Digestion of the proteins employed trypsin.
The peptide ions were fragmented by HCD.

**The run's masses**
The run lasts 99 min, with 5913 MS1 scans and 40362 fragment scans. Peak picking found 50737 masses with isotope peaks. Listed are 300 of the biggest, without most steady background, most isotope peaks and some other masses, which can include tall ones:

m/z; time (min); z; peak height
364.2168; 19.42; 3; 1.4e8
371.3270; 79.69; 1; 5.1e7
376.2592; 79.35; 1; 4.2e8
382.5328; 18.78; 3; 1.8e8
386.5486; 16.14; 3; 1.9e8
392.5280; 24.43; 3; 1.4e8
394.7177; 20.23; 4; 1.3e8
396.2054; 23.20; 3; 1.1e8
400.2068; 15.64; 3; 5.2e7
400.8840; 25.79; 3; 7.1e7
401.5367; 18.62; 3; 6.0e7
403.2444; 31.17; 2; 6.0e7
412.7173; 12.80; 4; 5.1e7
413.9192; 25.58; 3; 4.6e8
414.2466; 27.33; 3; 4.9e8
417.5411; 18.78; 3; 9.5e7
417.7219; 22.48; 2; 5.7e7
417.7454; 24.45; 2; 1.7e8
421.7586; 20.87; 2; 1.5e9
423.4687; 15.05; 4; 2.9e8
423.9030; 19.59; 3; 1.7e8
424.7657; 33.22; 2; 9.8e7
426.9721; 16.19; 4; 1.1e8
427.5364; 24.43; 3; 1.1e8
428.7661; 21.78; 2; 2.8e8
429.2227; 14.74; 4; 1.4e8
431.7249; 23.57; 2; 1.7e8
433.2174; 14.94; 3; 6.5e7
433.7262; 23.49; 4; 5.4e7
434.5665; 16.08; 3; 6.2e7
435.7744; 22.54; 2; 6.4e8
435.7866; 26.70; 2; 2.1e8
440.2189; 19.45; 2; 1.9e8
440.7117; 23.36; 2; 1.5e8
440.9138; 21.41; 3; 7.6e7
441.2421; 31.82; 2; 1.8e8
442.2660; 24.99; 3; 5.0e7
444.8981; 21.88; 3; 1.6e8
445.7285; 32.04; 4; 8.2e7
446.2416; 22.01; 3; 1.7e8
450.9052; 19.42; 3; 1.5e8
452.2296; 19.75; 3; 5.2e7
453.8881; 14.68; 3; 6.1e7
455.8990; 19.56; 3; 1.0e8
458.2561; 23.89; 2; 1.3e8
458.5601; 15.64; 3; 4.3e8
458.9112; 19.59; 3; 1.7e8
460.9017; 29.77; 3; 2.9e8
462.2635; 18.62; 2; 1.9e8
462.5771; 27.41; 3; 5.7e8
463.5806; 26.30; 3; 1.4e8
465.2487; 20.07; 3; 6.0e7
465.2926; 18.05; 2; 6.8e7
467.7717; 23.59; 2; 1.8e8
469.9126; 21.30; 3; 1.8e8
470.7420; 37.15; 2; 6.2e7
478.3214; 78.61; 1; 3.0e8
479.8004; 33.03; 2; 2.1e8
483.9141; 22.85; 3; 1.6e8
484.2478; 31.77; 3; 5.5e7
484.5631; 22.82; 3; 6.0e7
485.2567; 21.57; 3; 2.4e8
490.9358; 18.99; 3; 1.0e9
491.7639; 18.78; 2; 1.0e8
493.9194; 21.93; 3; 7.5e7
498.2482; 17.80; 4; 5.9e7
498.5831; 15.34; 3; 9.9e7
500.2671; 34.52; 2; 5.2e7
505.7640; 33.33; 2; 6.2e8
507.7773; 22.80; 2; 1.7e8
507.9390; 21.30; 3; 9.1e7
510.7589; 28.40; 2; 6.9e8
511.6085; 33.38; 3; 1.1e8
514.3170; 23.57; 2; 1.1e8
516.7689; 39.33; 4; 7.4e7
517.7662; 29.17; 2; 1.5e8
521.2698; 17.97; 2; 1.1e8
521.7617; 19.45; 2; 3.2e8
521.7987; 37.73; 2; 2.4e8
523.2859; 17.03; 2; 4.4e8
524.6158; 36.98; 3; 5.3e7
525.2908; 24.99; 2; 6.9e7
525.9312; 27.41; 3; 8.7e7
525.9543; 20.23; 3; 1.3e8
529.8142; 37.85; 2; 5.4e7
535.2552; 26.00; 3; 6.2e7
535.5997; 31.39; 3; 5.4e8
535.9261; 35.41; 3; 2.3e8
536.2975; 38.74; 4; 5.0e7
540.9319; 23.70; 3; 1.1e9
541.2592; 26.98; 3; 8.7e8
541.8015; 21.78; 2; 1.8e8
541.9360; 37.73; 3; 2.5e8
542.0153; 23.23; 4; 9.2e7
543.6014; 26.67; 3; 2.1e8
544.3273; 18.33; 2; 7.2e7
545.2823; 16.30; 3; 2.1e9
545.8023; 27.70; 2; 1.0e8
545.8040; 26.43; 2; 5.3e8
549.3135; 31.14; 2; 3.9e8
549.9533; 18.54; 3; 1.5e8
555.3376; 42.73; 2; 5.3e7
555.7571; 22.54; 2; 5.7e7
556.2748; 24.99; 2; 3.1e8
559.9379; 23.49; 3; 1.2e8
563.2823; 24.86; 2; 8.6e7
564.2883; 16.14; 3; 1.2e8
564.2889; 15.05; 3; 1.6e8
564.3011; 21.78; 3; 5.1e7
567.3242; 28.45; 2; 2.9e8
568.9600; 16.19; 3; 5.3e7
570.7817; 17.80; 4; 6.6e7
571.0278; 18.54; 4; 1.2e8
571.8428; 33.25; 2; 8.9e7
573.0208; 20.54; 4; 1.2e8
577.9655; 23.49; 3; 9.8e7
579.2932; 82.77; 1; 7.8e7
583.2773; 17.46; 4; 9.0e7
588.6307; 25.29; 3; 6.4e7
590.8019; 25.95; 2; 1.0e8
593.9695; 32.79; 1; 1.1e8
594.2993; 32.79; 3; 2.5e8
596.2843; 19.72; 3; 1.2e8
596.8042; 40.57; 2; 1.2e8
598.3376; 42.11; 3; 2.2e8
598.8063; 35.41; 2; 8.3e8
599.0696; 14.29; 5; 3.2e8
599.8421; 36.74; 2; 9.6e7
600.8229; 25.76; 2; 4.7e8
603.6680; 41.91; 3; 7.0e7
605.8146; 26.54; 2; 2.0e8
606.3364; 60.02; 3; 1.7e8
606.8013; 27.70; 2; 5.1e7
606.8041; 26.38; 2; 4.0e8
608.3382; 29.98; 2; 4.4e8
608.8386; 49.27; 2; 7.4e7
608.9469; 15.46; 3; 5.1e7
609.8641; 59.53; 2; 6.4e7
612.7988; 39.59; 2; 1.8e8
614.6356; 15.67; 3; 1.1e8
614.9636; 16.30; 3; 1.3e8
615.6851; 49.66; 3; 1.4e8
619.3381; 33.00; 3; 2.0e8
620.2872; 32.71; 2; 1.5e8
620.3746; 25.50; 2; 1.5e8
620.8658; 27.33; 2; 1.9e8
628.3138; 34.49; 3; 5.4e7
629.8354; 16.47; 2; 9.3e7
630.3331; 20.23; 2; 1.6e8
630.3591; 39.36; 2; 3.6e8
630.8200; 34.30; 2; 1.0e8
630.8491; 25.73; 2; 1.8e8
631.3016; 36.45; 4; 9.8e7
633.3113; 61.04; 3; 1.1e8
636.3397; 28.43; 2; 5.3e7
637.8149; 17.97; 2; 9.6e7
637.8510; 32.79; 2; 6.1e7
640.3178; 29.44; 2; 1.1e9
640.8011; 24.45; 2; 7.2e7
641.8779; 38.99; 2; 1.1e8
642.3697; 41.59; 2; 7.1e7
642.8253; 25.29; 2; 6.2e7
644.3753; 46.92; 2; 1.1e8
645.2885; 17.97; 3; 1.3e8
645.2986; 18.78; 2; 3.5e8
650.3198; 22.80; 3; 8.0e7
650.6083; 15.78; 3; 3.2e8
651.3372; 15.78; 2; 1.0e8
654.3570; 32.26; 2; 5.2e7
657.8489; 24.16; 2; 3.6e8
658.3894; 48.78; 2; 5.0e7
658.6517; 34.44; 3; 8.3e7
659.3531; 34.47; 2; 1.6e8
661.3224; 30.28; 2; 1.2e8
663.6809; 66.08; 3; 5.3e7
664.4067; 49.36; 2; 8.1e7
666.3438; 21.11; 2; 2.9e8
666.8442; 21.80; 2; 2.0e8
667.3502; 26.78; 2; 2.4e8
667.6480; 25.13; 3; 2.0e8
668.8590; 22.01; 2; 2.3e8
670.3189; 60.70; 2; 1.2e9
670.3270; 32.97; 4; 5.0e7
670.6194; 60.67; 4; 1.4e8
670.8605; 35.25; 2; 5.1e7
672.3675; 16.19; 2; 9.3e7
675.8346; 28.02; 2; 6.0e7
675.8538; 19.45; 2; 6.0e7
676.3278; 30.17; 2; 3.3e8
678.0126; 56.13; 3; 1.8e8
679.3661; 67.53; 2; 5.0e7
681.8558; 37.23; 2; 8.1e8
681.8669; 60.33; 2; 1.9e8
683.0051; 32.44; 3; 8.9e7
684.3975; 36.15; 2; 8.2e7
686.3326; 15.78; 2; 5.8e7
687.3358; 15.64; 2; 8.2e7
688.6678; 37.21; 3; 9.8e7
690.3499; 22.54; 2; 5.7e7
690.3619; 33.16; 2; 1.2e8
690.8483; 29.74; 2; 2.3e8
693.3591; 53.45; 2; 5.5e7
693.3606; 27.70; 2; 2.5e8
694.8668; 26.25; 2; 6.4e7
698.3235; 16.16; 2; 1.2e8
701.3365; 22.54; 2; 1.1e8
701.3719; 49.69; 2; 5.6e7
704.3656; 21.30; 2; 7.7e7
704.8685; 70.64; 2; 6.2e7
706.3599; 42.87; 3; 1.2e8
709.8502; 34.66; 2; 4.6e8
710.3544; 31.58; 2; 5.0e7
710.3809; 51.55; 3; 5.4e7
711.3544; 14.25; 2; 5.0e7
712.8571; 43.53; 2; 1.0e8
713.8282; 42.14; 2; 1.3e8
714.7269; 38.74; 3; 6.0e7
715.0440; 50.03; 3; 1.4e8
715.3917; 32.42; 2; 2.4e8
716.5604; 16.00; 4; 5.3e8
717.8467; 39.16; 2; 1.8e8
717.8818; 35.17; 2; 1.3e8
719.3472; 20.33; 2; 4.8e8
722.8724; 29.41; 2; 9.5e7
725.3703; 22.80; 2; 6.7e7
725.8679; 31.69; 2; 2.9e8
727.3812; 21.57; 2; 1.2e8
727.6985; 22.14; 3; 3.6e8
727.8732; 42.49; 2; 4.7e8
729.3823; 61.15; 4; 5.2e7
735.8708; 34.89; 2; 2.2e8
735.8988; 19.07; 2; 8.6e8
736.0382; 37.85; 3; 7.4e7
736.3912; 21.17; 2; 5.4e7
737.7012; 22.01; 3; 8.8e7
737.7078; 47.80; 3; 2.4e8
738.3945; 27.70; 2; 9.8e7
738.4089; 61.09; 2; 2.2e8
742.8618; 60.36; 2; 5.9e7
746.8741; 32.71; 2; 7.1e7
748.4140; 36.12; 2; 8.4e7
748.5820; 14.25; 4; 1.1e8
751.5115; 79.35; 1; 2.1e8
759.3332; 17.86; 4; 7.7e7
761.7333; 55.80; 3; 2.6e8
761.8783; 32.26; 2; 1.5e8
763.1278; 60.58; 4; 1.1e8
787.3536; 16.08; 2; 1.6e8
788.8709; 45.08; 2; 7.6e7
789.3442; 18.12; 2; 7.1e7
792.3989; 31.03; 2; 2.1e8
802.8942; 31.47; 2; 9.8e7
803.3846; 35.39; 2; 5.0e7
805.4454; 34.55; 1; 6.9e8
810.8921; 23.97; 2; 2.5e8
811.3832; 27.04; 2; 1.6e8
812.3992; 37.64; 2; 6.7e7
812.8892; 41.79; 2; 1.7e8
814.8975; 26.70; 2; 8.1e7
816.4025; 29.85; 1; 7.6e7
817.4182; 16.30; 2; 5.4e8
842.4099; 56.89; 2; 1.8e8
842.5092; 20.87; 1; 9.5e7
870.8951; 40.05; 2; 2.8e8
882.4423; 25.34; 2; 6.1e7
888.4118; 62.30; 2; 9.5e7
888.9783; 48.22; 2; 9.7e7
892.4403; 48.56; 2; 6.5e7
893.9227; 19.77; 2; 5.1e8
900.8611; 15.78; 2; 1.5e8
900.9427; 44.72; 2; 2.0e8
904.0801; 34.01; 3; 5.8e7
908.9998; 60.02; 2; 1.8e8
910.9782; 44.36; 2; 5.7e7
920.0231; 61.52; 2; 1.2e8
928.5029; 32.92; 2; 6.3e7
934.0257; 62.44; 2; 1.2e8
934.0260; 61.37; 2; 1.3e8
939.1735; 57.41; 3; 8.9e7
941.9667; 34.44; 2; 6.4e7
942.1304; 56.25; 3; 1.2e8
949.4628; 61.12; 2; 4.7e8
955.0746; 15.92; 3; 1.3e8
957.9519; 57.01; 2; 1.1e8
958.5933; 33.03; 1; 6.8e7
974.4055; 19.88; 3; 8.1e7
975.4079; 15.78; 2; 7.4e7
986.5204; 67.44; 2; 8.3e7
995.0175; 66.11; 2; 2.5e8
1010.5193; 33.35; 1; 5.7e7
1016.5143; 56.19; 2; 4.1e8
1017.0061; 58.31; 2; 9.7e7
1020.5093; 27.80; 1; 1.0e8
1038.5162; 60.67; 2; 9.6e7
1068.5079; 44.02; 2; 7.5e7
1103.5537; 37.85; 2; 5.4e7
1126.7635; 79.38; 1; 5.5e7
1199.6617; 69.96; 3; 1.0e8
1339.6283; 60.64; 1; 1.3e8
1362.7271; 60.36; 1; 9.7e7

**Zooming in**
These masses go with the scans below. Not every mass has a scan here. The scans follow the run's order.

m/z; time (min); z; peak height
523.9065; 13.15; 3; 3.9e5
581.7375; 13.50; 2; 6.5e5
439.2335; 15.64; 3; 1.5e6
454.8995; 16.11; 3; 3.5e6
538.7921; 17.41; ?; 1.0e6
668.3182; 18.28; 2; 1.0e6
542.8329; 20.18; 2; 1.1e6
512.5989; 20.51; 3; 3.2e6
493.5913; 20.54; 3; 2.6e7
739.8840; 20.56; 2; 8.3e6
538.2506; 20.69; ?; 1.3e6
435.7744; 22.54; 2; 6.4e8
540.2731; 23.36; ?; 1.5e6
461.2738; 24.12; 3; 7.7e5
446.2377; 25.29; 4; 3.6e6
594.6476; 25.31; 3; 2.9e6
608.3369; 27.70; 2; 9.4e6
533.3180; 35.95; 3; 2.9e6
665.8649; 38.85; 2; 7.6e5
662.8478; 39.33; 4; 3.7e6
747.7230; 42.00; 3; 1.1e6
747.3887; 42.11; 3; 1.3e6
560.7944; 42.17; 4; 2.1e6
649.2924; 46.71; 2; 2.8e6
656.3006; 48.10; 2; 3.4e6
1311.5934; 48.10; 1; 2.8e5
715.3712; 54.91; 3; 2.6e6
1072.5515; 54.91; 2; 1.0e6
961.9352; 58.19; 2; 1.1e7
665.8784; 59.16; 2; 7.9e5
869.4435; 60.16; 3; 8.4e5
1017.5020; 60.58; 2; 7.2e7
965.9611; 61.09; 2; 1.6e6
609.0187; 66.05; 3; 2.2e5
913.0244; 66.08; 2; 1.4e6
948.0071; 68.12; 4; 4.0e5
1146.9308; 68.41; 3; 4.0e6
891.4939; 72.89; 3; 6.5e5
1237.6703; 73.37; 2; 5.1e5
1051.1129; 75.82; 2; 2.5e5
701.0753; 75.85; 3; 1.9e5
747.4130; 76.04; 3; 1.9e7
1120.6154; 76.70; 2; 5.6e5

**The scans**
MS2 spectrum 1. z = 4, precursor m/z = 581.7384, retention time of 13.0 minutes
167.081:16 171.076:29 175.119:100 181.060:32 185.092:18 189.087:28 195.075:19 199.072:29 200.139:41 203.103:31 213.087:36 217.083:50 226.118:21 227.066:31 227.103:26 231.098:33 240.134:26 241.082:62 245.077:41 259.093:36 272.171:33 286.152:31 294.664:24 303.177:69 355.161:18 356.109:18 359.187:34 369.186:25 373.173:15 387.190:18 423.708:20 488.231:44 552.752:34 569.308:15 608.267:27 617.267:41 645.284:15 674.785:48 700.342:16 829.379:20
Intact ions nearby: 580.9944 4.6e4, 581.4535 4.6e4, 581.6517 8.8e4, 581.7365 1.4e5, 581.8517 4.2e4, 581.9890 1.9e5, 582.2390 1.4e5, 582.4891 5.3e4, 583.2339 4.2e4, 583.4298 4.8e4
Fragment annotation: y(1) at 175.12, y(2) at 303.18, y(4)(2+) at 294.66, y(5)(2+) at 359.19, y(6)(2+) at 423.71, y(7)(2+) at 488.23, y(8)(2+) at 552.75, y(9)(2+) at 617.27, y(10)(2+) at 674.79, b(2) at 217.08, y(2)-NH3 at 286.15, y(5)-NH3 at 700.34, y(6)-NH3 at 829.38, y(9)-H2O(2+) at 608.27, b(2)-H2O at 199.07, a(2) at 189.09, int ED-H2O at 227.07, int DE(+14.02)-CO at 231.10, int DE(+14.02)-H2O at 241.08, int ED at 245.08, int DE(+14.02) at 259.09, int KED-H2O at 355.16, int KED at 373.17, int EKE at 387.19
Sequences that fit:
  SEKEDEDE(+14.02)DEEEEEREQR (unlikely)
  SEKEDE(+14.02)DEDEEEEEREQR (unlikely)
  SEKEDED(+14.02)EDEEEEEREQR (unlikely)
  SEKED(+14.02)EDEDEEEEEREQR (unlikely)
The doubt is over which residue is modified.

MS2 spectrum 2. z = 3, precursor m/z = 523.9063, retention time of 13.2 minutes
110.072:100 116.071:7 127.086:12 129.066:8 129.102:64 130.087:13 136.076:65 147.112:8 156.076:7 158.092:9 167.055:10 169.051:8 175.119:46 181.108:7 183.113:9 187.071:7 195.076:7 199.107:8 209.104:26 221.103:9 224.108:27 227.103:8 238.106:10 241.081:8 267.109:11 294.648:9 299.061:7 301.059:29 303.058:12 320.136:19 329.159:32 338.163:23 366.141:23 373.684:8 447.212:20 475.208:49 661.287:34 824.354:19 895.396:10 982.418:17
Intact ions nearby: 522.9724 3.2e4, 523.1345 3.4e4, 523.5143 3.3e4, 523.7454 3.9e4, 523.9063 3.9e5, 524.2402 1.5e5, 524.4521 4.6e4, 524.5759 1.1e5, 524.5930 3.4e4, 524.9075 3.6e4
Fragment annotation: y(1) at 175.12, y(6) at 661.29, y(7) at 824.35, y(8) at 895.40, y(9) at 982.42, b(2) at 209.10, b(4) at 475.21, b(4)(2+) at 238.11, b(5)(2+) at 294.65, b(6)(2+) at 338.16, b(7)(2+) at 373.68, y(1)-NH3 at 158.09, b(3)-H2O at 320.14, b(6)-H2O(2+) at 329.16, a(2) at 181.11, a(4) at 447.21, int GE at 187.07, int EH at 267.11, Imm-H at 110.07, Imm-Y at 136.08
Sequences that fit:
  HAEHISAYGEGNER (confident)

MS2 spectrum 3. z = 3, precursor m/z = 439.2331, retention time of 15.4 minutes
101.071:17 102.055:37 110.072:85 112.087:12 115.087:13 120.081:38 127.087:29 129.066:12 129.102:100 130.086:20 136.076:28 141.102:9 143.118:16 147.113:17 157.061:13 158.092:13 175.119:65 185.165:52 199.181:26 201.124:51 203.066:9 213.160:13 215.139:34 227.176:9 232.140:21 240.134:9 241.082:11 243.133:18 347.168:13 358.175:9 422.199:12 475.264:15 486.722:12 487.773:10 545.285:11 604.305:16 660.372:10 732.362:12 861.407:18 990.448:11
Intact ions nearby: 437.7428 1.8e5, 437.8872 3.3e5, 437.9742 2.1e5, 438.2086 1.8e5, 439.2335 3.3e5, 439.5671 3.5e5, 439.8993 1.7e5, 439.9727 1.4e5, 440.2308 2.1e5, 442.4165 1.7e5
Fragment annotation: y(1) at 175.12, y(2) at 347.17, y(3) at 475.26, y(4) at 604.31, y(5) at 732.36, y(6) at 861.41, y(7) at 990.45, b(2) at 213.16, y(1)-NH3 at 158.09, y(5)-NH3(2+) at 358.18, y(6)-H2O(2+) at 422.20, y(7)-H2O(2+) at 486.72, a(2) at 185.17, Imm-Q at 101.07, Imm-E at 102.06, Imm-R-NH3 at 112.09
Sequences that fit:
  VLLEEQEKD(+57.02)R (likely)
  VLLEEQEK(+57.02)DR (unlikely)
The doubt is over which residue is modified.

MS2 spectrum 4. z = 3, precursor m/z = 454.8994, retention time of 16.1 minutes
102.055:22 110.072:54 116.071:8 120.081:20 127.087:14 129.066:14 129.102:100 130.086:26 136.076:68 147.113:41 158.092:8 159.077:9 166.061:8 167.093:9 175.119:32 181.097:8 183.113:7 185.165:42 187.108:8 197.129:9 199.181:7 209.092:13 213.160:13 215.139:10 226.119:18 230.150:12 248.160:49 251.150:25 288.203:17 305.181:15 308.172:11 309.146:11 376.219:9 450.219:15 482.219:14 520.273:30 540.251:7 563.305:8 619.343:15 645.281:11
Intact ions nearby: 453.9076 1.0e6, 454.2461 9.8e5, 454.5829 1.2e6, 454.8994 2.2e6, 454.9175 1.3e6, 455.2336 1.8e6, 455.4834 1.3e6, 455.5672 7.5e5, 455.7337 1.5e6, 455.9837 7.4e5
Fragment annotation: y(1) at 147.11, y(2) at 248.16, y(3) at 305.18, y(4) at 376.22, y(6) at 520.27, y(7) at 619.34, b(2) at 251.15, b(3) at 308.17, b(4) at 482.22, b(5) at 645.28, y(1)-H2O at 129.10, y(1)-NH3 at 130.09, y(2)-H2O at 230.15, y(2)-NH3(2+) at 116.07, int AG at 129.07, int SA at 159.08, Imm-H at 110.07, Imm-Y at 136.08
Sequences that fit:
  LHGC(+71.04)YVVGSAGTK (probable)

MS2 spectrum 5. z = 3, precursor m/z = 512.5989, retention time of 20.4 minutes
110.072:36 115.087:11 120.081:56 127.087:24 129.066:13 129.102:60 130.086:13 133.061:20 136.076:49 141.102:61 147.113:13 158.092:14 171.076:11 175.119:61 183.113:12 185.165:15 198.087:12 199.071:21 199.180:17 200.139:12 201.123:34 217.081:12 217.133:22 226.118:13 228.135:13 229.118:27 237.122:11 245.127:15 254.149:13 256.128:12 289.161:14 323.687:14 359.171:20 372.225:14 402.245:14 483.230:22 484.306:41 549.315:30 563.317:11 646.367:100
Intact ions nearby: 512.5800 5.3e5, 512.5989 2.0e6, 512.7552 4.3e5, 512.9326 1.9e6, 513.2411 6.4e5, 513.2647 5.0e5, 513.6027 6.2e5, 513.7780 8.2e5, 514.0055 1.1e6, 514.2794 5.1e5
Fragment annotation: y(1) at 175.12, y(3) at 402.25, y(4) at 549.32, y(5) at 646.37, y(5)(2+) at 323.69, y(1)-NH3 at 158.09, int PFN at 359.17, Imm-F at 120.08
Sequences that fit:
  KSVSSQSE(+57.02)PFNLR (unlikely)
  (+57.02)-KSVSSQSEPFNLR (unlikely)
  K(+57.02)SVSSQSEPFNLR (unlikely)
The doubt is over which residue is modified.

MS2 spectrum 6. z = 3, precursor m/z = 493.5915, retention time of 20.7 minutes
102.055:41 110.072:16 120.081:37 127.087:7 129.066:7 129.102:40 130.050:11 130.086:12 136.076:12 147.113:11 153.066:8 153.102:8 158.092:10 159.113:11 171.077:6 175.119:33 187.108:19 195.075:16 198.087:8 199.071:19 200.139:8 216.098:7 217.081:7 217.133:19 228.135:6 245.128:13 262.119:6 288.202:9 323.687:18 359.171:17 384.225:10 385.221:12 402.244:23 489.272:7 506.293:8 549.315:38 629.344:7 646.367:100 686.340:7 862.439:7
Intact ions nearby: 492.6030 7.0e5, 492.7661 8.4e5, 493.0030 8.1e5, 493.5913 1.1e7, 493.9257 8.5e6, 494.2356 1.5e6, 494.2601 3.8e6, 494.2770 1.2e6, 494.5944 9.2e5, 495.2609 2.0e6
Fragment annotation: y(1) at 175.12, y(2) at 288.20, y(3) at 402.24, y(4) at 549.32, y(5) at 646.37, y(5)(2+) at 323.69, y(7) at 862.44, y(1)-NH3 at 158.09, y(3)-NH3 at 385.22, y(5)-NH3 at 629.34, b(4)-H2O at 384.23, b(7)-H2O at 686.34, int SV-CO at 159.11, int SV at 187.11, int SQ-H2O at 198.09, int SE-H2O at 199.07, int NL-CO at 200.14, int SQ at 216.10, int SE at 217.08, int PF-CO at 217.13, int NL at 228.14, int PF at 245.13, int FN at 262.12, int PFN at 359.17, Imm-E at 102.06, Imm-F at 120.08
Sequences that fit:
  KSVSSQSEPFNLR (confident)

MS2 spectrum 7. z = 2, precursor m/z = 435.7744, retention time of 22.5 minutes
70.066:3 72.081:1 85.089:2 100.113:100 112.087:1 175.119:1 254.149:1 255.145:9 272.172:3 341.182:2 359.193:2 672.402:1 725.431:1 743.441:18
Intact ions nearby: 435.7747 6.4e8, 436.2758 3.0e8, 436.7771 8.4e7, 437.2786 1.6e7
Fragment annotation: none
Sequences that fit: no confident match

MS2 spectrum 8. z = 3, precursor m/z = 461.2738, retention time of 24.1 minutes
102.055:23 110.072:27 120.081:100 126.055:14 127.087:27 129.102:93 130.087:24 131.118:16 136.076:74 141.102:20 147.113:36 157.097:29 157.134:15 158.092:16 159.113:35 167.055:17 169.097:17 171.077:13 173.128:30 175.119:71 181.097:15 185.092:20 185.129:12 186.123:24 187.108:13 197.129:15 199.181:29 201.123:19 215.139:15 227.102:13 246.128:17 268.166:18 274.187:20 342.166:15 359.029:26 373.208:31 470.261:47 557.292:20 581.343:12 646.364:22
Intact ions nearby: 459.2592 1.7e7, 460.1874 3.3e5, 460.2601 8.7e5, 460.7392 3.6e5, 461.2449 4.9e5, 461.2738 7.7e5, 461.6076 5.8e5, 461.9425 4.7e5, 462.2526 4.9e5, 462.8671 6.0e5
Fragment annotation: y(1) at 147.11, y(3) at 373.21, y(3)(2+) at 187.11, y(4) at 470.26, y(5) at 557.29, b(1) at 157.10, y(1)-NH3 at 130.09, b(2)-NH3 at 268.17, b(6)-H2O at 581.34, a(1) at 129.10, Imm-E at 102.06
Sequences that fit:
  (+57.02)-VKGGLSIISPPEK (unlikely)
  VK(+57.02)GGLSIISPPEK (unlikely)
The doubt is over which residue is modified.

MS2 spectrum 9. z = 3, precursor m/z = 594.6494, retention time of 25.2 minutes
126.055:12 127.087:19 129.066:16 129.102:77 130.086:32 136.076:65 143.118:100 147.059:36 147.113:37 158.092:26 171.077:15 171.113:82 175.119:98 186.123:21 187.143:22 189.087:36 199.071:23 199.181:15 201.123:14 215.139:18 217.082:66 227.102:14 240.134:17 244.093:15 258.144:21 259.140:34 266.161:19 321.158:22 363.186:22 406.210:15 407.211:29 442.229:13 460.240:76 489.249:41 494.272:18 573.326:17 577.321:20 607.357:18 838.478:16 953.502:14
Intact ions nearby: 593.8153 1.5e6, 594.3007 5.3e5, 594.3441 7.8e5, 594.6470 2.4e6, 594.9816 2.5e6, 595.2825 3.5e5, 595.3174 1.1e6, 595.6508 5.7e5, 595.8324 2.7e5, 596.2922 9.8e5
Fragment annotation: y(1) at 147.11, y(3) at 363.19, y(4) at 460.24, y(5) at 573.33, y(7) at 838.48, y(8) at 953.50, b(2) at 171.11, b(3) at 258.14, y(1)-H2O at 129.10, y(1)-NH3 at 130.09, y(4)-H2O at 442.23, b(3)-H2O at 240.13, a(2) at 143.12, int LDHK at 494.27
Sequences that fit:
  VASESELLDHKLPSEK (confident)

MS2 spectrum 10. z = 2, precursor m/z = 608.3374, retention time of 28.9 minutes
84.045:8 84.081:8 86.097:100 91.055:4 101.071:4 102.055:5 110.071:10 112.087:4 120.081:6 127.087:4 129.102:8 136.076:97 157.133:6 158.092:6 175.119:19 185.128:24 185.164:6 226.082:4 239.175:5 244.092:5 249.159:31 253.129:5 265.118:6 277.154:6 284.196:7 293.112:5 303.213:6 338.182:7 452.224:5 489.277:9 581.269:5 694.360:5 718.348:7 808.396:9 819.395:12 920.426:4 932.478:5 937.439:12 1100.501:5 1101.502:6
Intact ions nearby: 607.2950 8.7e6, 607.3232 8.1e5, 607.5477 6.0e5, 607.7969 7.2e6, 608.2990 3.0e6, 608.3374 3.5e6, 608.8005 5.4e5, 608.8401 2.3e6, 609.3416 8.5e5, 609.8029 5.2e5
Fragment annotation: y(1) at 175.12, y(5) at 489.28, y(8) at 718.35, y(9) at 819.40, y(10) at 932.48, b(2) at 185.13, b(3) at 284.20, y(1)-NH3 at 158.09, a(2) at 157.13, Imm-L/I at 86.10, Imm-R-NH3 at 112.09
Sequences that fit:
  IAVITGGDSGIGR (confident)

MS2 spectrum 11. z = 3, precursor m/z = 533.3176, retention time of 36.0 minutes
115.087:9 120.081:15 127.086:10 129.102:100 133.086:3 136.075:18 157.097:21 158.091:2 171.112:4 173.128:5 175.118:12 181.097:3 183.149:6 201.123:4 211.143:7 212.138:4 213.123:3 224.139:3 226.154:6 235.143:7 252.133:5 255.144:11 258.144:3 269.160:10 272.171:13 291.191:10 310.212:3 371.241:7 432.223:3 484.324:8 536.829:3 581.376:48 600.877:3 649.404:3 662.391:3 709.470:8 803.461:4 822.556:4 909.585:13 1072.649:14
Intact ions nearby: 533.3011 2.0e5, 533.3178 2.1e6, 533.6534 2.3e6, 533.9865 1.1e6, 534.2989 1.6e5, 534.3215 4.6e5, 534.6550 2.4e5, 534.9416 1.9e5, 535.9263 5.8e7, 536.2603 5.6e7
Fragment annotation: y(1) at 175.12, y(2) at 272.17, y(3) at 371.24, y(4) at 484.32, y(5) at 581.38, y(5)(2+) at 291.19, y(6) at 709.47, y(7) at 822.56, y(8) at 909.59, y(9) at 1072.65, y(9)(2+) at 536.83, b(2) at 157.10, b(3) at 258.14, y(1)-NH3 at 158.09, y(2)-NH3 at 255.14, y(11)-NH3(2+) at 662.39, a(2) at 129.10, int VT-CO at 173.13, int PL-CO at 183.15, int VT at 201.12, int PL at 211.14, int KP at 226.15, int PK(+43.01) at 269.16, int PLV at 310.21, int PK(+43.01)Y at 432.22, Imm-Y at 136.08
Sequences that fit:
  GVTPK(+43.01)YSLKPLVPR (likely)
  (+43.01)-GVTPKYSLKPLVPR (unlikely)
The doubt is over which residue is modified.

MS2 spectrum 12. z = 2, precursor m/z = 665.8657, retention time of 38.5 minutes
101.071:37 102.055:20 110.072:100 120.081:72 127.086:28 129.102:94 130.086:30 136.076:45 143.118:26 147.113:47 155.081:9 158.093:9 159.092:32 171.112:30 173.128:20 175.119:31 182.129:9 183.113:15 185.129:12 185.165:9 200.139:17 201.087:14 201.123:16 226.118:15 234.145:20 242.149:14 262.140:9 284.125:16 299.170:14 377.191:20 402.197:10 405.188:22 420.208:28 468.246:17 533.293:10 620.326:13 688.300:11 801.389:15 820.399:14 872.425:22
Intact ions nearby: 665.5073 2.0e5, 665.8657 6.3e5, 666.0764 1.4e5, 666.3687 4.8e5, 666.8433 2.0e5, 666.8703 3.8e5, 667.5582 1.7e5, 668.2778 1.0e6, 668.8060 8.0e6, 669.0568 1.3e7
Fragment annotation: y(1) at 147.11, y(2) at 262.14, y(4) at 420.21, y(5) at 533.29, y(6) at 620.33, y(8) at 820.40, b(2) at 171.11, y(1)-H2O at 129.10, y(1)-NH3 at 130.09, y(4)-H2O at 402.20, a(2) at 143.12, int GIQ at 299.17, Imm-Q at 101.07, Imm-E at 102.06
Sequences that fit:
  LGIQVAESIGTDK (confident)

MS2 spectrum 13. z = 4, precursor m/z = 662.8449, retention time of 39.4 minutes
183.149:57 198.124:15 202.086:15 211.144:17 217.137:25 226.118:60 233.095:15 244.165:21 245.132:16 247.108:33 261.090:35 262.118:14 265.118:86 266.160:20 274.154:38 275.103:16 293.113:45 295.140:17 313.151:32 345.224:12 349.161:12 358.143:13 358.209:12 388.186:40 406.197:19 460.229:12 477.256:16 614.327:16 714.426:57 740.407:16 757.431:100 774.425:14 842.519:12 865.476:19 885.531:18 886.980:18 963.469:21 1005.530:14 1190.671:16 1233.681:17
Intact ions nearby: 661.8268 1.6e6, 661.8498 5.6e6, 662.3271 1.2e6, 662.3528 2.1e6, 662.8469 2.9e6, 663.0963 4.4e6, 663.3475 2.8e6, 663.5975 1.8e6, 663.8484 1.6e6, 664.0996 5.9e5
Fragment annotation: y(6) at 757.43, y(7) at 885.53, y(10) at 1233.68, y(13)(2+) at 774.43, y(15)(2+) at 886.98, b(2) at 293.11, b(3) at 406.20, y(6)-NH3 at 740.41, b(2)-H2O at 275.10, b(3)-H2O at 388.19, a(2) at 265.12, int PQS-H2O at 295.14, int PQS at 313.15, int PNH at 349.16, int MEP at 358.14, int PNHK at 477.26
Sequences that fit:
  EYLMEPLPQSINPNHKPSNK(+43.01)LR (unlikely)
  EYLMEPLPQSINPNHK(+43.01)PSNKLR (unlikely)
The doubt is over which residue is modified.

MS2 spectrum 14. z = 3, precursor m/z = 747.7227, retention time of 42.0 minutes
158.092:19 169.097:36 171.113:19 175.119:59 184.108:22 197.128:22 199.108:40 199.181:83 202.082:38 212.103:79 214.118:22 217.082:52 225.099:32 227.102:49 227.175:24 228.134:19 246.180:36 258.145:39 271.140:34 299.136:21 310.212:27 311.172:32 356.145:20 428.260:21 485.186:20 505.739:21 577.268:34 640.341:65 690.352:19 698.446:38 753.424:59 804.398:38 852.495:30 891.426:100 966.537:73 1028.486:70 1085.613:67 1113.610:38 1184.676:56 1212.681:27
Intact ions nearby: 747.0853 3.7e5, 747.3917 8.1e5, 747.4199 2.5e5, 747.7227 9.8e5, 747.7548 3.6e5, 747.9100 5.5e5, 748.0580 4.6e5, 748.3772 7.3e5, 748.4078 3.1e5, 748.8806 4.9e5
Fragment annotation: y(1) at 175.12, y(5) at 577.27, y(6) at 690.35, y(7) at 804.40, y(8) at 891.43, y(9) at 1028.49, b(4) at 428.26, b(6) at 640.34, b(7) at 753.42, b(8) at 852.50, b(9) at 966.54, b(10) at 1113.61, b(11) at 1212.68, y(1)-NH3 at 158.09, y(9)-H2O(2+) at 505.74, a(10) at 1085.61, a(11) at 1184.68, int SN at 202.08, int VN at 214.12, int HS at 225.10, int NI at 228.13
Sequences that fit:
  ASIRPDIVNFVHSNISNNSR selected as M+1 (confident)

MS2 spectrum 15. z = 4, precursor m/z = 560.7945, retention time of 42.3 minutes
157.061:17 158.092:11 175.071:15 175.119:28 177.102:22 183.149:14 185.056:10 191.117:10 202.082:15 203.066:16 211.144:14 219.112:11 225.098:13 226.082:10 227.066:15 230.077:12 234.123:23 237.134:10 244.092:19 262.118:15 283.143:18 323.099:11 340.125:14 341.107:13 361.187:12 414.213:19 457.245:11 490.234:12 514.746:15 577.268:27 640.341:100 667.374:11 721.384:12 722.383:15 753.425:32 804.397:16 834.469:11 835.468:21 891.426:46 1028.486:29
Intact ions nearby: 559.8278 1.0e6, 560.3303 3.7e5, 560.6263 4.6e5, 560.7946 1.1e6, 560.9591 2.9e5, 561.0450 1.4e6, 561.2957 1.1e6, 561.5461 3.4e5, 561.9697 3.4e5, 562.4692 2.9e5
Fragment annotation: y(1) at 175.12, y(4) at 490.23, y(5) at 577.27, y(7) at 804.40, y(8) at 891.43, y(9) at 1028.49, y(9)(2+) at 514.75, b(6) at 640.34, b(7) at 753.43, y(1)-NH3 at 158.09, b(8)-NH3 at 835.47, int SN at 202.08, int HS at 225.10, int NF-CO at 234.12, int VH at 237.13, int NF at 262.12, int VNF at 361.19
Sequences that fit:
  ASIRPDIVNFVHSNISNNSR (probable)

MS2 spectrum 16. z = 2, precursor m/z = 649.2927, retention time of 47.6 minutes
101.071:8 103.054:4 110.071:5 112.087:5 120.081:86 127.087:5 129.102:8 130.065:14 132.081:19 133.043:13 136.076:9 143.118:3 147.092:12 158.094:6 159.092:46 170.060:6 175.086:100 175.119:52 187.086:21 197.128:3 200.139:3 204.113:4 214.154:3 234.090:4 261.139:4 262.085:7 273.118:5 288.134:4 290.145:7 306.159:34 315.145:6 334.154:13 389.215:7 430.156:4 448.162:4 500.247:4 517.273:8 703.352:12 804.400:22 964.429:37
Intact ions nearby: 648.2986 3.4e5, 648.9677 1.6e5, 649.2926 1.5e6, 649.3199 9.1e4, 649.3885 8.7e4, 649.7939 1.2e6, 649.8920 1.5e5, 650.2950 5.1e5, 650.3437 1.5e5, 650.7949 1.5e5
Fragment annotation: y(1) at 175.12, y(2) at 290.15, y(3) at 389.22, y(4) at 517.27, y(5) at 703.35, y(6) at 804.40, y(7) at 964.43, b(2) at 334.15, y(1)-NH3 at 158.09, y(2)-NH3 at 273.12, y(4)-NH3 at 500.25, a(2) at 306.16, int C(+57.02)T-CO at 234.09, int C(+57.02)T at 262.09, int TW at 288.13, int WQ at 315.15, int WC(+57.02)T-H2O at 430.16, int WC(+57.02)T at 448.16, Imm-Q at 101.07, Imm-R-NH3 at 112.09, Imm-F at 120.08, Imm-C(cam) at 133.04, Imm-W at 159.09
Sequences that fit:
  FWC(+57.02)TWQVDR (confident)

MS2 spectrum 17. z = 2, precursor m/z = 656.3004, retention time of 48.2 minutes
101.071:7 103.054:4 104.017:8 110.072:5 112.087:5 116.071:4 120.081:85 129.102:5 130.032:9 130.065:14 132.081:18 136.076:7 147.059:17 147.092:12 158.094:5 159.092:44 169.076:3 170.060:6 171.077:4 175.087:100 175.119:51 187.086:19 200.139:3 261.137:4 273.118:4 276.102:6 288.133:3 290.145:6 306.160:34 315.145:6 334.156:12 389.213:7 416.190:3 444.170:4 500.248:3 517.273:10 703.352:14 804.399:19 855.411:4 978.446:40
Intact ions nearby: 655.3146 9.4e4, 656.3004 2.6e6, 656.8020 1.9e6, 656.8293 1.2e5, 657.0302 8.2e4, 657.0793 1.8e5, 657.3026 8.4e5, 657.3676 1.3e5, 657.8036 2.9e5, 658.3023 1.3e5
Compared with scan 16, the neutral mass is about 14.02 Da heavier. Recurring here: that scan's b(2), y(1), y(2), y(3), y(4), y(5) and y(6). Shifted by that mass: that scan's y(7) to 978.45.
Fragment annotation: y(1) at 175.12, y(2) at 290.15, y(3) at 389.21, y(4) at 517.27, y(5) at 703.35, y(6) at 804.40, y(7) at 978.45, b(2) at 334.16, y(1)-NH3 at 158.09, y(2)-NH3 at 273.12, y(4)-NH3 at 500.25, a(2) at 306.16, int C(+71.04)T at 276.10, int TW at 288.13, int WQ at 315.15, int TWQ at 416.19, Imm-Q at 101.07, Imm-R-NH3 at 112.09, Imm-F at 120.08, Imm-W at 159.09
Sequences that fit:
  FWC(+71.04)TWQVDR (probable)

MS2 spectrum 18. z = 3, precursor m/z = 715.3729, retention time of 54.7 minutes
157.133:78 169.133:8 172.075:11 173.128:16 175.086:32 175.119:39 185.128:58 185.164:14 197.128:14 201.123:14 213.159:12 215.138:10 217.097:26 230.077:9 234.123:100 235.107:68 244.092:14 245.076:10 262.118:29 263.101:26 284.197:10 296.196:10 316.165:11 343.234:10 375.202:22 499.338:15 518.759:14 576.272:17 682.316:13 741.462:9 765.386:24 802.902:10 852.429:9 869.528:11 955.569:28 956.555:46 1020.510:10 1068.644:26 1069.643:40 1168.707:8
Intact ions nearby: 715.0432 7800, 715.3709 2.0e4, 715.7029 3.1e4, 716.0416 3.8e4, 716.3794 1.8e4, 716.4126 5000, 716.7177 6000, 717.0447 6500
Fragment annotation: y(3) at 343.23, y(4) at 499.34, y(6) at 741.46, y(7) at 869.53, y(8) at 956.56, y(9) at 1069.64, y(10) at 1168.71, b(2) at 262.12, b(3) at 375.20, a(2) at 234.12, int AGD at 244.09
Sequences that fit:
  NFLAGDEDNVISQIQ(+0.98)RPVK (probable)

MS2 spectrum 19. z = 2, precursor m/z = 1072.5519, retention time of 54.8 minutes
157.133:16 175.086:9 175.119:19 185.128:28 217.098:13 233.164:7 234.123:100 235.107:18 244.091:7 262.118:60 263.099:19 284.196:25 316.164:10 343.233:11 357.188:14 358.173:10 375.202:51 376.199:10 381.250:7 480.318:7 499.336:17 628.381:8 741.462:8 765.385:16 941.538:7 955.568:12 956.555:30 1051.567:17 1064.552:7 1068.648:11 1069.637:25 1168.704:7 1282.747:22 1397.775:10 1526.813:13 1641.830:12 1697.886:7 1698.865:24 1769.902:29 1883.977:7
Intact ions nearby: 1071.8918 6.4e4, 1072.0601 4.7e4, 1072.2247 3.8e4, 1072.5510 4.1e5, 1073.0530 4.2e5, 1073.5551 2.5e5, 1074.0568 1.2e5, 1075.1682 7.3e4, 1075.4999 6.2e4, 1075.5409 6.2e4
The same neutral mass as scan 18, at another charge and at about the same time. Recurring here: scan 18's b(2), b(3), y(3), y(4), y(6), y(8), y(9) and y(10).
Fragment annotation: y(3) at 343.23, y(4) at 499.34, y(5) at 628.38, y(6) at 741.46, y(8) at 956.56, y(9) at 1069.64, y(10) at 1168.70, y(11) at 1282.75, y(12) at 1397.78, y(13) at 1526.81, y(14) at 1641.83, y(15) at 1698.87, y(16) at 1769.90, b(2) at 262.12, b(3) at 375.20, b(3)-H2O at 357.19, b(3)-NH3 at 358.17, a(2) at 234.12, int LA-CO at 157.13, int LA at 185.13, int AGD at 244.09
Sequences that fit:
  NFLAGDEDNVISQIQ(+0.98)RPVK (confident)

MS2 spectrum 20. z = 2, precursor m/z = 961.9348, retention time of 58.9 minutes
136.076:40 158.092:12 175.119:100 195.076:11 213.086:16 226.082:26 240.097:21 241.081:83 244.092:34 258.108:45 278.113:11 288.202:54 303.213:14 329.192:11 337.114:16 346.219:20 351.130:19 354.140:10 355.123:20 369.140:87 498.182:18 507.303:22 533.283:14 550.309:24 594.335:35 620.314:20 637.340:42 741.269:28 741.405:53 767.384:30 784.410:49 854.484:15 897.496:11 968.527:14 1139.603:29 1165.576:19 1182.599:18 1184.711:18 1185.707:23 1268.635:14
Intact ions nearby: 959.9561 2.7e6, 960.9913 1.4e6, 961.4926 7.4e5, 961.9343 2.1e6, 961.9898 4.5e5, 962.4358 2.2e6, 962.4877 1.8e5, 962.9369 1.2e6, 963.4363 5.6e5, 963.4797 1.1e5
Fragment annotation: none
Sequences that fit: not identified

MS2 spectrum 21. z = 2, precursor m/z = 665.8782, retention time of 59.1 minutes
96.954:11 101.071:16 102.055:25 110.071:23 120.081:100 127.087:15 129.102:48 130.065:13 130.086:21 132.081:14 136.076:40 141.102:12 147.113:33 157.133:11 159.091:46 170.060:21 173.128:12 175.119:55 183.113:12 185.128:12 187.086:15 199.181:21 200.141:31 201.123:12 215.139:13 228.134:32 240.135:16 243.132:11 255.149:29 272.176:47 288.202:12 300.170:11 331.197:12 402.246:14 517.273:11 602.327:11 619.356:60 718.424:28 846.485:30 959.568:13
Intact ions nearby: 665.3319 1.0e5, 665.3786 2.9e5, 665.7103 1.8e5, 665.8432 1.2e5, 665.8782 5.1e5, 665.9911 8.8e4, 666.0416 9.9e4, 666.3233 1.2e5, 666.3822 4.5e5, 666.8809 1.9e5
Fragment annotation: y(1) at 175.12, y(2) at 288.20, y(5) at 619.36, y(6) at 718.42, y(7) at 846.49, y(8) at 959.57, y(5)-NH3 at 602.33, b(3)-H2O at 240.14, Imm-Q at 101.07, Imm-F at 120.08
Sequences that fit:
  GSLNLQVPSFLR (confident)

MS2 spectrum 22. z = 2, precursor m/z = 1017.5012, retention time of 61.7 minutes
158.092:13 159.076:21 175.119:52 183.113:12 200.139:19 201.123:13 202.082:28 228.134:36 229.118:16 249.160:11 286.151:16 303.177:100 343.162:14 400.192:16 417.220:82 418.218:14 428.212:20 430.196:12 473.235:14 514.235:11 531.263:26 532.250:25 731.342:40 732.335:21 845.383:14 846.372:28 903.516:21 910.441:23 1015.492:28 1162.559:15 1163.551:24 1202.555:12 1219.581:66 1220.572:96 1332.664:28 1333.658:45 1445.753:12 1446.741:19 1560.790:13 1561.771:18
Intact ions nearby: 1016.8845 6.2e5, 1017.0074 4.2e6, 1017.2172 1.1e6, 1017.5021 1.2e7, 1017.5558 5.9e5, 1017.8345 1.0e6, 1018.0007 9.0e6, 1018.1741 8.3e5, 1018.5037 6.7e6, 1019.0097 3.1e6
Fragment annotation: none
Sequences that fit: no confident match
Several fragments fit a peptide of similar m/z: ASSNLDLLGFGINAENNQR [z=2] - b(2) at 159.08, y(1) at 175.12, y(2) at 303.18, y(3) at 417.22, b(5) at 473.24, y(4) at 531.26, y(6) at 731.34, y(7) at 845.38, y(9) at 1015.49, y(10) at 1162.56, y(11) at 1219.58, y(12) at 1332.66, y(13) at 1445.75

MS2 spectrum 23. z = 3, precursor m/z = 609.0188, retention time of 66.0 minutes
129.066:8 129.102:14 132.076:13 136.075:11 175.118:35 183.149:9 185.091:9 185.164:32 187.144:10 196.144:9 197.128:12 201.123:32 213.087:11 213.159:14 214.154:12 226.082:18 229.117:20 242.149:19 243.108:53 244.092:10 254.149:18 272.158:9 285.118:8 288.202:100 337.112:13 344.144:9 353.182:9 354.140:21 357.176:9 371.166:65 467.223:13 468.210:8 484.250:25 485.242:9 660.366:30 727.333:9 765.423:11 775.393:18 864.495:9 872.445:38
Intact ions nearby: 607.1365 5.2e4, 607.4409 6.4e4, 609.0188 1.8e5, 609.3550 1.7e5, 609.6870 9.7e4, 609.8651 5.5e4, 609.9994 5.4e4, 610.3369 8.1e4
Fragment annotation: y(1) at 175.12, y(2) at 288.20, y(6) at 660.37, y(7) at 775.39, y(8) at 872.45, b(2) at 213.16, a(2) at 185.16, int IGT-H2O at 254.15, int IGT at 272.16
Sequences that fit:
  VIGTLLGSVLPDGTVDIR (probable)

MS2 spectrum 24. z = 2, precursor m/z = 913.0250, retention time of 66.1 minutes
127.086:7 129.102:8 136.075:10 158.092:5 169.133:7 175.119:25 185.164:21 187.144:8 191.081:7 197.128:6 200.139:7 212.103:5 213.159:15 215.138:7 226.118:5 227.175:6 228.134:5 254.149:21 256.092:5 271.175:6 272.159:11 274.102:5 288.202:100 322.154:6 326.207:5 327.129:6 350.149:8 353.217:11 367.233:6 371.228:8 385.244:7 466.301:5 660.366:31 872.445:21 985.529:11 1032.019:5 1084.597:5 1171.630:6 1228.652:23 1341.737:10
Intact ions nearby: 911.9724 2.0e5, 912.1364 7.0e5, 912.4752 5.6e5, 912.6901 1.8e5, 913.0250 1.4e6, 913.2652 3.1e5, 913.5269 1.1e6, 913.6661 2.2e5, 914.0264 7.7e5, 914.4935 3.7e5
Same neutral mass as scan 23, at another charge and at about the same time. The peaks in common include scan 23's b(2), y(1), y(2), y(6) and y(8).
Fragment annotation: y(1) at 175.12, y(2) at 288.20, y(6) at 660.37, y(8) at 872.45, y(9) at 985.53, y(10) at 1084.60, y(11) at 1171.63, y(12) at 1228.65, y(13) at 1341.74, b(2) at 213.16, b(4) at 371.23, y(1)-NH3 at 158.09, y(2)-NH3 at 271.18, b(4)-H2O at 353.22, b(5)-H2O at 466.30, a(2) at 185.16, int TL-CO at 187.14, int TL-H2O at 197.13, int TL at 215.14, int LL at 227.18, int IGT-H2O at 254.15, int DGT-H2O at 256.09, int IGT at 272.16, int DGT at 274.10, int IGTL at 385.24
Sequences that fit:
  VIGTLLGSVLPDGTVDIR (confident)

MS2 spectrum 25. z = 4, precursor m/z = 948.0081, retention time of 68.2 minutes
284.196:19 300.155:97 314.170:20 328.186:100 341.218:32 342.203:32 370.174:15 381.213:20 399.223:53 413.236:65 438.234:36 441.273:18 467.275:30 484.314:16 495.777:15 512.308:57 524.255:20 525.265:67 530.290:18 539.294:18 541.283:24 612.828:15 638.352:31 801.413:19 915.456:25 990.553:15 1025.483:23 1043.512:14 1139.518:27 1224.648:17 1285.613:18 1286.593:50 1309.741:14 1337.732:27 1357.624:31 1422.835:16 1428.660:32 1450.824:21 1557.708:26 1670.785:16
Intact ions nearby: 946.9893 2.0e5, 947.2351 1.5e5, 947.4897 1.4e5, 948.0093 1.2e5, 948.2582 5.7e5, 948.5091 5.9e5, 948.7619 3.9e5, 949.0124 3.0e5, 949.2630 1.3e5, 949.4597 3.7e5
Fragment annotation: y(3) at 381.21, y(4) at 438.23, y(5) at 525.27, y(6) at 638.35, y(7) at 801.41, y(8) at 915.46, y(9) at 1043.51, y(11) at 1285.61, y(13)(3+) at 524.26, b(3) at 328.19, b(4) at 441.27, b(5) at 512.31, a(5) at 484.31, int DLA at 300.16, int LDL at 342.20, int LDLA at 413.24, int PVNR at 467.28
Sequences that fit:
  VLDLAIPVNRPGQLQSFLLSGNK(+43.01)NQQNYLSGFSK (unlikely)

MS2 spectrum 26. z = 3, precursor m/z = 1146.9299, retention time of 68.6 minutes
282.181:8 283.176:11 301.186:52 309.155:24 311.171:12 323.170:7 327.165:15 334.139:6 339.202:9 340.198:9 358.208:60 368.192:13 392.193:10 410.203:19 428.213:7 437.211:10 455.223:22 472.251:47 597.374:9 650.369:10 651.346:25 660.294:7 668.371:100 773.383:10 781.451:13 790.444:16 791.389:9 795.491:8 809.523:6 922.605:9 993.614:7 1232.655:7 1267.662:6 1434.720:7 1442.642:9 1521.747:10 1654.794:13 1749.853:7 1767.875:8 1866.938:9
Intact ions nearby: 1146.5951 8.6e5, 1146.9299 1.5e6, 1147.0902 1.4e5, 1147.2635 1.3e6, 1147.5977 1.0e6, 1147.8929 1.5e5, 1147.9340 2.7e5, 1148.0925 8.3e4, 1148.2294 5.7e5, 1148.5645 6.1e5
Fragment annotation: y(3) at 301.19, y(4) at 358.21, y(5) at 472.25, y(7) at 668.37, y(8) at 781.45, y(10) at 993.61, y(15)(2+) at 795.49, y(23)(2+) at 1267.66, b(3) at 282.18, b(4) at 339.20, b(8) at 791.39, y(3)-H2O at 283.18, y(4)-H2O at 340.20, y(5)-NH3 at 455.22, y(7)-NH3 at 651.35, b(8)-H2O at 773.38, int PVN at 311.17, int PAGT at 327.17, int PVNG at 368.19, int PAGTT at 428.21
Sequences that fit:
  LPAGTTSYLVNQDDEEDLRLVDLVIPVNGPGK selected as M+1 (probable)

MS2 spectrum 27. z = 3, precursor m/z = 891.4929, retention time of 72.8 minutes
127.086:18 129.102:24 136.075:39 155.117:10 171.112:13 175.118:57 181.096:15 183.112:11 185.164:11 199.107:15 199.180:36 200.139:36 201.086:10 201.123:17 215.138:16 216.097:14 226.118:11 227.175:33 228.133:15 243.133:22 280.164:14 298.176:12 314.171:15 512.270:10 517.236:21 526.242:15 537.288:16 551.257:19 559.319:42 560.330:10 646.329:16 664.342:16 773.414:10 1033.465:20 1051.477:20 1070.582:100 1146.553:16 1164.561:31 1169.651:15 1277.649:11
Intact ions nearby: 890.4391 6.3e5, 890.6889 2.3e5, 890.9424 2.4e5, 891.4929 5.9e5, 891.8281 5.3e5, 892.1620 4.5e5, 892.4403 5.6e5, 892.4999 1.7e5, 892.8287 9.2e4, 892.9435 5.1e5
Fragment annotation: y(1) at 175.12, y(5) at 559.32, y(5)(2+) at 280.16, y(7) at 773.41, y(10) at 1070.58, y(11) at 1169.65, b(2) at 201.09, b(6) at 551.26, b(7) at 664.34, b(11) at 1051.48, b(11)(2+) at 526.24, b(12) at 1164.56, b(13) at 1277.65, b(7)-H2O at 646.33, b(11)-H2O at 1033.47, b(11)-H2O(2+) at 517.24, b(12)-H2O at 1146.55, int IG at 171.11, int PT-H2O at 181.10, int SL-H2O at 183.11, int PT at 199.11, int LI-CO at 199.18, int SL at 201.12, int LI at 227.18, int VPT at 298.18, int VVD at 314.17, int PTVVD at 512.27
Sequences that fit:
  EAGGHVIGQDSLILLVPTVVDLVGDR (probable)

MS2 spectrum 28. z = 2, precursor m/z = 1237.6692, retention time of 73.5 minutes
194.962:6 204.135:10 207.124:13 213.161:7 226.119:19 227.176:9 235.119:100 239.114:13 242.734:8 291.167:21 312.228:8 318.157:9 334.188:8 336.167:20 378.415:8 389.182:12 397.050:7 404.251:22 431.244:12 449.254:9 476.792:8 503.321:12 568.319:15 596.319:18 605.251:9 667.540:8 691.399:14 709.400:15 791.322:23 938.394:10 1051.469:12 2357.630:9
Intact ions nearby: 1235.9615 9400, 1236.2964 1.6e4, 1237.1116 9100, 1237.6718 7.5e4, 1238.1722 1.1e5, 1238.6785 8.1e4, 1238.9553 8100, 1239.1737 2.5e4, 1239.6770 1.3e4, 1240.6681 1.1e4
Fragment annotation: y(2) at 204.14, y(3) at 291.17, y(4) at 404.25, y(5) at 503.32, b(2) at 235.12, b(3) at 336.17, b(4) at 449.25, b(5) at 596.32, b(6) at 709.40, b(3)-H2O at 318.16, b(4)-H2O at 431.24, b(6)-H2O at 691.40, a(2) at 207.12, int LV at 213.16, int PQ at 226.12, int IL at 227.18, int HT at 239.11, int LVV at 312.23, int PQY at 389.18
Sequences that fit:
  PHTLFLPQYTDADFILVVLSGK (possible)
  PHTIFLPQYTDADFILVVLSGK (possible)
Leucine and isoleucine cannot be told apart here.

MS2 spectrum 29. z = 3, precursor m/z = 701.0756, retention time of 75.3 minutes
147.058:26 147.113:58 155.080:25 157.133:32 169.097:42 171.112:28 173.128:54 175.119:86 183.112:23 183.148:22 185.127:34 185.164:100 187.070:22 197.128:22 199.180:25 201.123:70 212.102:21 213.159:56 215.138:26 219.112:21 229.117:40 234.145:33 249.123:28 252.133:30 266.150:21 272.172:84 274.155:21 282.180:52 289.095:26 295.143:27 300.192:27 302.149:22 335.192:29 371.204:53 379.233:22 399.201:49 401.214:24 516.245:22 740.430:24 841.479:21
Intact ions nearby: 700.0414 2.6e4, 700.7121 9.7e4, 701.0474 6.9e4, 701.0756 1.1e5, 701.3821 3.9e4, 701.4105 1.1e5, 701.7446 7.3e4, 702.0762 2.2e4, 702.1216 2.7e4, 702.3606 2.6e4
Fragment annotation: y(1) at 147.11, y(2) at 234.15, y(3) at 335.19, y(7) at 841.48, b(2) at 213.16, b(3) at 300.19, b(3)-H2O at 282.18, a(2) at 185.16, int PPG at 252.13, int APP at 266.15, int PGF at 302.15, int IAPP at 379.23, int PPGF at 399.20
Sequences that fit:
  IVSIAPPGFPPAIFFVLTSK (probable)

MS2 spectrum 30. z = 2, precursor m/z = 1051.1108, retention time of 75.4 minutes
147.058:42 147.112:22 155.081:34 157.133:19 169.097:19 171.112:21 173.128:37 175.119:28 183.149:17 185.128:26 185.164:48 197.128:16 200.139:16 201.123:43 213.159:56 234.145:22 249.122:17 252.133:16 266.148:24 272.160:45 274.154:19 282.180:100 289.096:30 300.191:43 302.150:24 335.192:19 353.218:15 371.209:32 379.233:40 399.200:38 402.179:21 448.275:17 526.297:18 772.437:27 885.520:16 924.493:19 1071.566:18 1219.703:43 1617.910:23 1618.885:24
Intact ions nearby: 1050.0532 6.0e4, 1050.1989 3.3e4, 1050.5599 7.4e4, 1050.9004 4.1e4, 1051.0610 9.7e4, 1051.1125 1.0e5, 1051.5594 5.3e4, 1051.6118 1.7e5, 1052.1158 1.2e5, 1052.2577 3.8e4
Same neutral mass as scan 29, at another charge and at about the same time. Shared peaks include that scan's b(2), b(3), y(1), y(2) and y(3).
Fragment annotation: y(1) at 147.11, y(2) at 234.15, y(3) at 335.19, y(4) at 448.28, y(11) at 1219.70, y(15) at 1617.91, b(2) at 213.16, b(3) at 300.19, b(3)-H2O at 282.18, a(2) at 185.16, int PPG at 252.13, int APP at 266.15, int SIA at 272.16, int PGF at 302.15, int IAPP at 379.23, int PPGF at 399.20, int PPAIF at 526.30
Sequences that fit:
  IVSIAPPGFPPAIFFVLTSK (probable)

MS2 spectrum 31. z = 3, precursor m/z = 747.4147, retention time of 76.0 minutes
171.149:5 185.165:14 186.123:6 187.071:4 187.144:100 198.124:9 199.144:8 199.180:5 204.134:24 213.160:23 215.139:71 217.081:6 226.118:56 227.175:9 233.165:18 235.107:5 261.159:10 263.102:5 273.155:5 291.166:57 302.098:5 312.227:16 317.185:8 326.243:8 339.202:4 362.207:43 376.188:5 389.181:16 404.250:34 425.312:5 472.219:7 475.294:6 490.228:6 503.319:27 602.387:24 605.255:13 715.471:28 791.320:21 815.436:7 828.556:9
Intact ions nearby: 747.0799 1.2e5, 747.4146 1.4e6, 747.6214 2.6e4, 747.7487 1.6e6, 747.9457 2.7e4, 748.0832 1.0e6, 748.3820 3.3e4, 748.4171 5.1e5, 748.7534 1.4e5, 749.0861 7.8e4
Fragment annotation: y(2) at 204.13, y(3) at 291.17, y(4) at 404.25, y(5) at 503.32, y(6) at 602.39, y(7) at 715.47, y(8) at 828.56, b(2) at 215.14, b(3) at 362.21, b(4) at 475.29, y(2)-H2O at 186.12, y(3)-H2O at 273.16, a(2) at 187.14, int VV-CO at 171.15, int LV-CO at 185.17, int DA at 187.07, int PQ-CO at 198.12, int VV at 199.14, int IL-CO at 199.18, int LV at 213.16, int TD at 217.08, int PQ at 226.12, int IL at 227.18, int LF-CO at 233.17, int DF-CO at 235.11, int LF at 261.16, int DF at 263.10, int DAD at 302.10, int LVV at 312.23, int ILV at 326.24, int LPQ at 339.20, int DFI at 376.19, int PQY at 389.18, int ILVV at 425.31, int PQYT at 490.23, int PQYTD at 605.26
Sequences that fit:
  TLFLPQYTDADFILVVLSGK (possible)
  TIFLPQYTDADFILVVLSGK (possible)
Leucine and isoleucine cannot be told apart here.

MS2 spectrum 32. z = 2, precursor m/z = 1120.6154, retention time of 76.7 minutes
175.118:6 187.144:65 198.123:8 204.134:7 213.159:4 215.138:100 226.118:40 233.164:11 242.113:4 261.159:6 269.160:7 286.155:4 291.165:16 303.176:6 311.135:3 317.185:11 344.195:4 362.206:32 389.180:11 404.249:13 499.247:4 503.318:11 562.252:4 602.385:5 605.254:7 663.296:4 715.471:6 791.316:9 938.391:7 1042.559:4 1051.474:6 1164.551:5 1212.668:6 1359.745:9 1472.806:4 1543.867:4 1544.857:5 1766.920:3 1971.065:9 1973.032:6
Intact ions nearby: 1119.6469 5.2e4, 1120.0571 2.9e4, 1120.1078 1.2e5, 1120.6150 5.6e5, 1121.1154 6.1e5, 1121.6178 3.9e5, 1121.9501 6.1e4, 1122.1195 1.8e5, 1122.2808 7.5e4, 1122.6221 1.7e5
Fragment annotation: y(2) at 204.13, y(3) at 291.17, y(4) at 404.25, y(5) at 503.32, y(6) at 602.39, y(7) at 715.47, b(2) at 215.14, b(3) at 362.21, y(13)-H2O at 1359.75, b(3)-H2O at 344.20, a(2) at 187.14, int PQ-CO at 198.12, int LV at 213.16, int PQ at 226.12, int LF-CO at 233.16, int LF at 261.16, int PQY at 389.18, int PQYTD at 605.25
Sequences that fit:
  TLFLPQYTDADFILVVLSGK (possible)
  TIFLPQYTDADFILVVLSGK (possible)
Leucine and isoleucine cannot be told apart here.

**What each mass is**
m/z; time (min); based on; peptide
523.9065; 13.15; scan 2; HAEHISAYGEGNER
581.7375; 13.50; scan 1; SEKEDEDE(+14.02)DEEEEEREQR (site uncertain)
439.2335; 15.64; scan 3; VLLEEQEKD(+57.02)R (uncertain)
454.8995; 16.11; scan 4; LHGC(+71.04)YVVGSAGTK
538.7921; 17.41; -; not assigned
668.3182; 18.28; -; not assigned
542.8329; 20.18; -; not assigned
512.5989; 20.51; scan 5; KSVSSQSE(+57.02)PFNLR (only a guess)
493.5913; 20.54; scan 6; KSVSSQSEPFNLR
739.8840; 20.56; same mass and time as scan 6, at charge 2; KSVSSQSEPFNLR
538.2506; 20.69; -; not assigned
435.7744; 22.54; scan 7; not assigned
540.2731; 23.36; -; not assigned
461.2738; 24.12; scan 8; (+57.02)-VKGGLSIISPPEK (only a guess)
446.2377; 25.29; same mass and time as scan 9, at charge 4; VASESELLDHKLPSEK
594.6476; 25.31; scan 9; VASESELLDHKLPSEK
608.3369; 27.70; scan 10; IAVITGGDSGIGR
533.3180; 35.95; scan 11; GVTPK(+43.01)YSLKPLVPR (uncertain)
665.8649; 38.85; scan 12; LGIQVAESIGTDK
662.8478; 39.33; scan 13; EYLMEPLPQSINPNHKPSNK(+43.01)LR (only a guess)
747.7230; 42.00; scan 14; ASIRPDIVNFVHSNISNNSR selected as M+1
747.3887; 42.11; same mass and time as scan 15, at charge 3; ASIRPDIVNFVHSNISNNSR
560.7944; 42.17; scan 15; ASIRPDIVNFVHSNISNNSR
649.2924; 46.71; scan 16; FWC(+57.02)TWQVDR
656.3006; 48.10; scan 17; FWC(+71.04)TWQVDR
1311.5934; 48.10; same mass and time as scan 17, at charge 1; FWC(+71.04)TWQVDR
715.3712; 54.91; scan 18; NFLAGDEDNVISQIQ(+0.98)RPVK
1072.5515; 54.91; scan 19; NFLAGDEDNVISQIQ(+0.98)RPVK
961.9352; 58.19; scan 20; not assigned
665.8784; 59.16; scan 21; GSLNLQVPSFLR
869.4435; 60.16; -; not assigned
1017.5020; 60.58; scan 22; not assigned
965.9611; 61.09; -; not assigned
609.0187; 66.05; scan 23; VIGTLLGSVLPDGTVDIR
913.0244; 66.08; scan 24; VIGTLLGSVLPDGTVDIR
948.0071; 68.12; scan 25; VLDLAIPVNRPGQLQSFLLSGNK(+43.01)NQQNYLSGFSK (only a guess)
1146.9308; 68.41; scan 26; LPAGTTSYLVNQDDEEDLRLVDLVIPVNGPGK selected as M+1
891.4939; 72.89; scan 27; EAGGHVIGQDSLILLVPTVVDLVGDR
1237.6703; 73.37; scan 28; PHTLFLPQYTDADFILVVLSGK (I or L uncertain)
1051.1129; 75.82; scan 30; IVSIAPPGFPPAIFFVLTSK
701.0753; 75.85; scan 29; IVSIAPPGFPPAIFFVLTSK
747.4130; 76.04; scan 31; TLFLPQYTDADFILVVLSGK (I or L uncertain)
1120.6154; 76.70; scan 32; TLFLPQYTDADFILVVLSGK (I or L uncertain)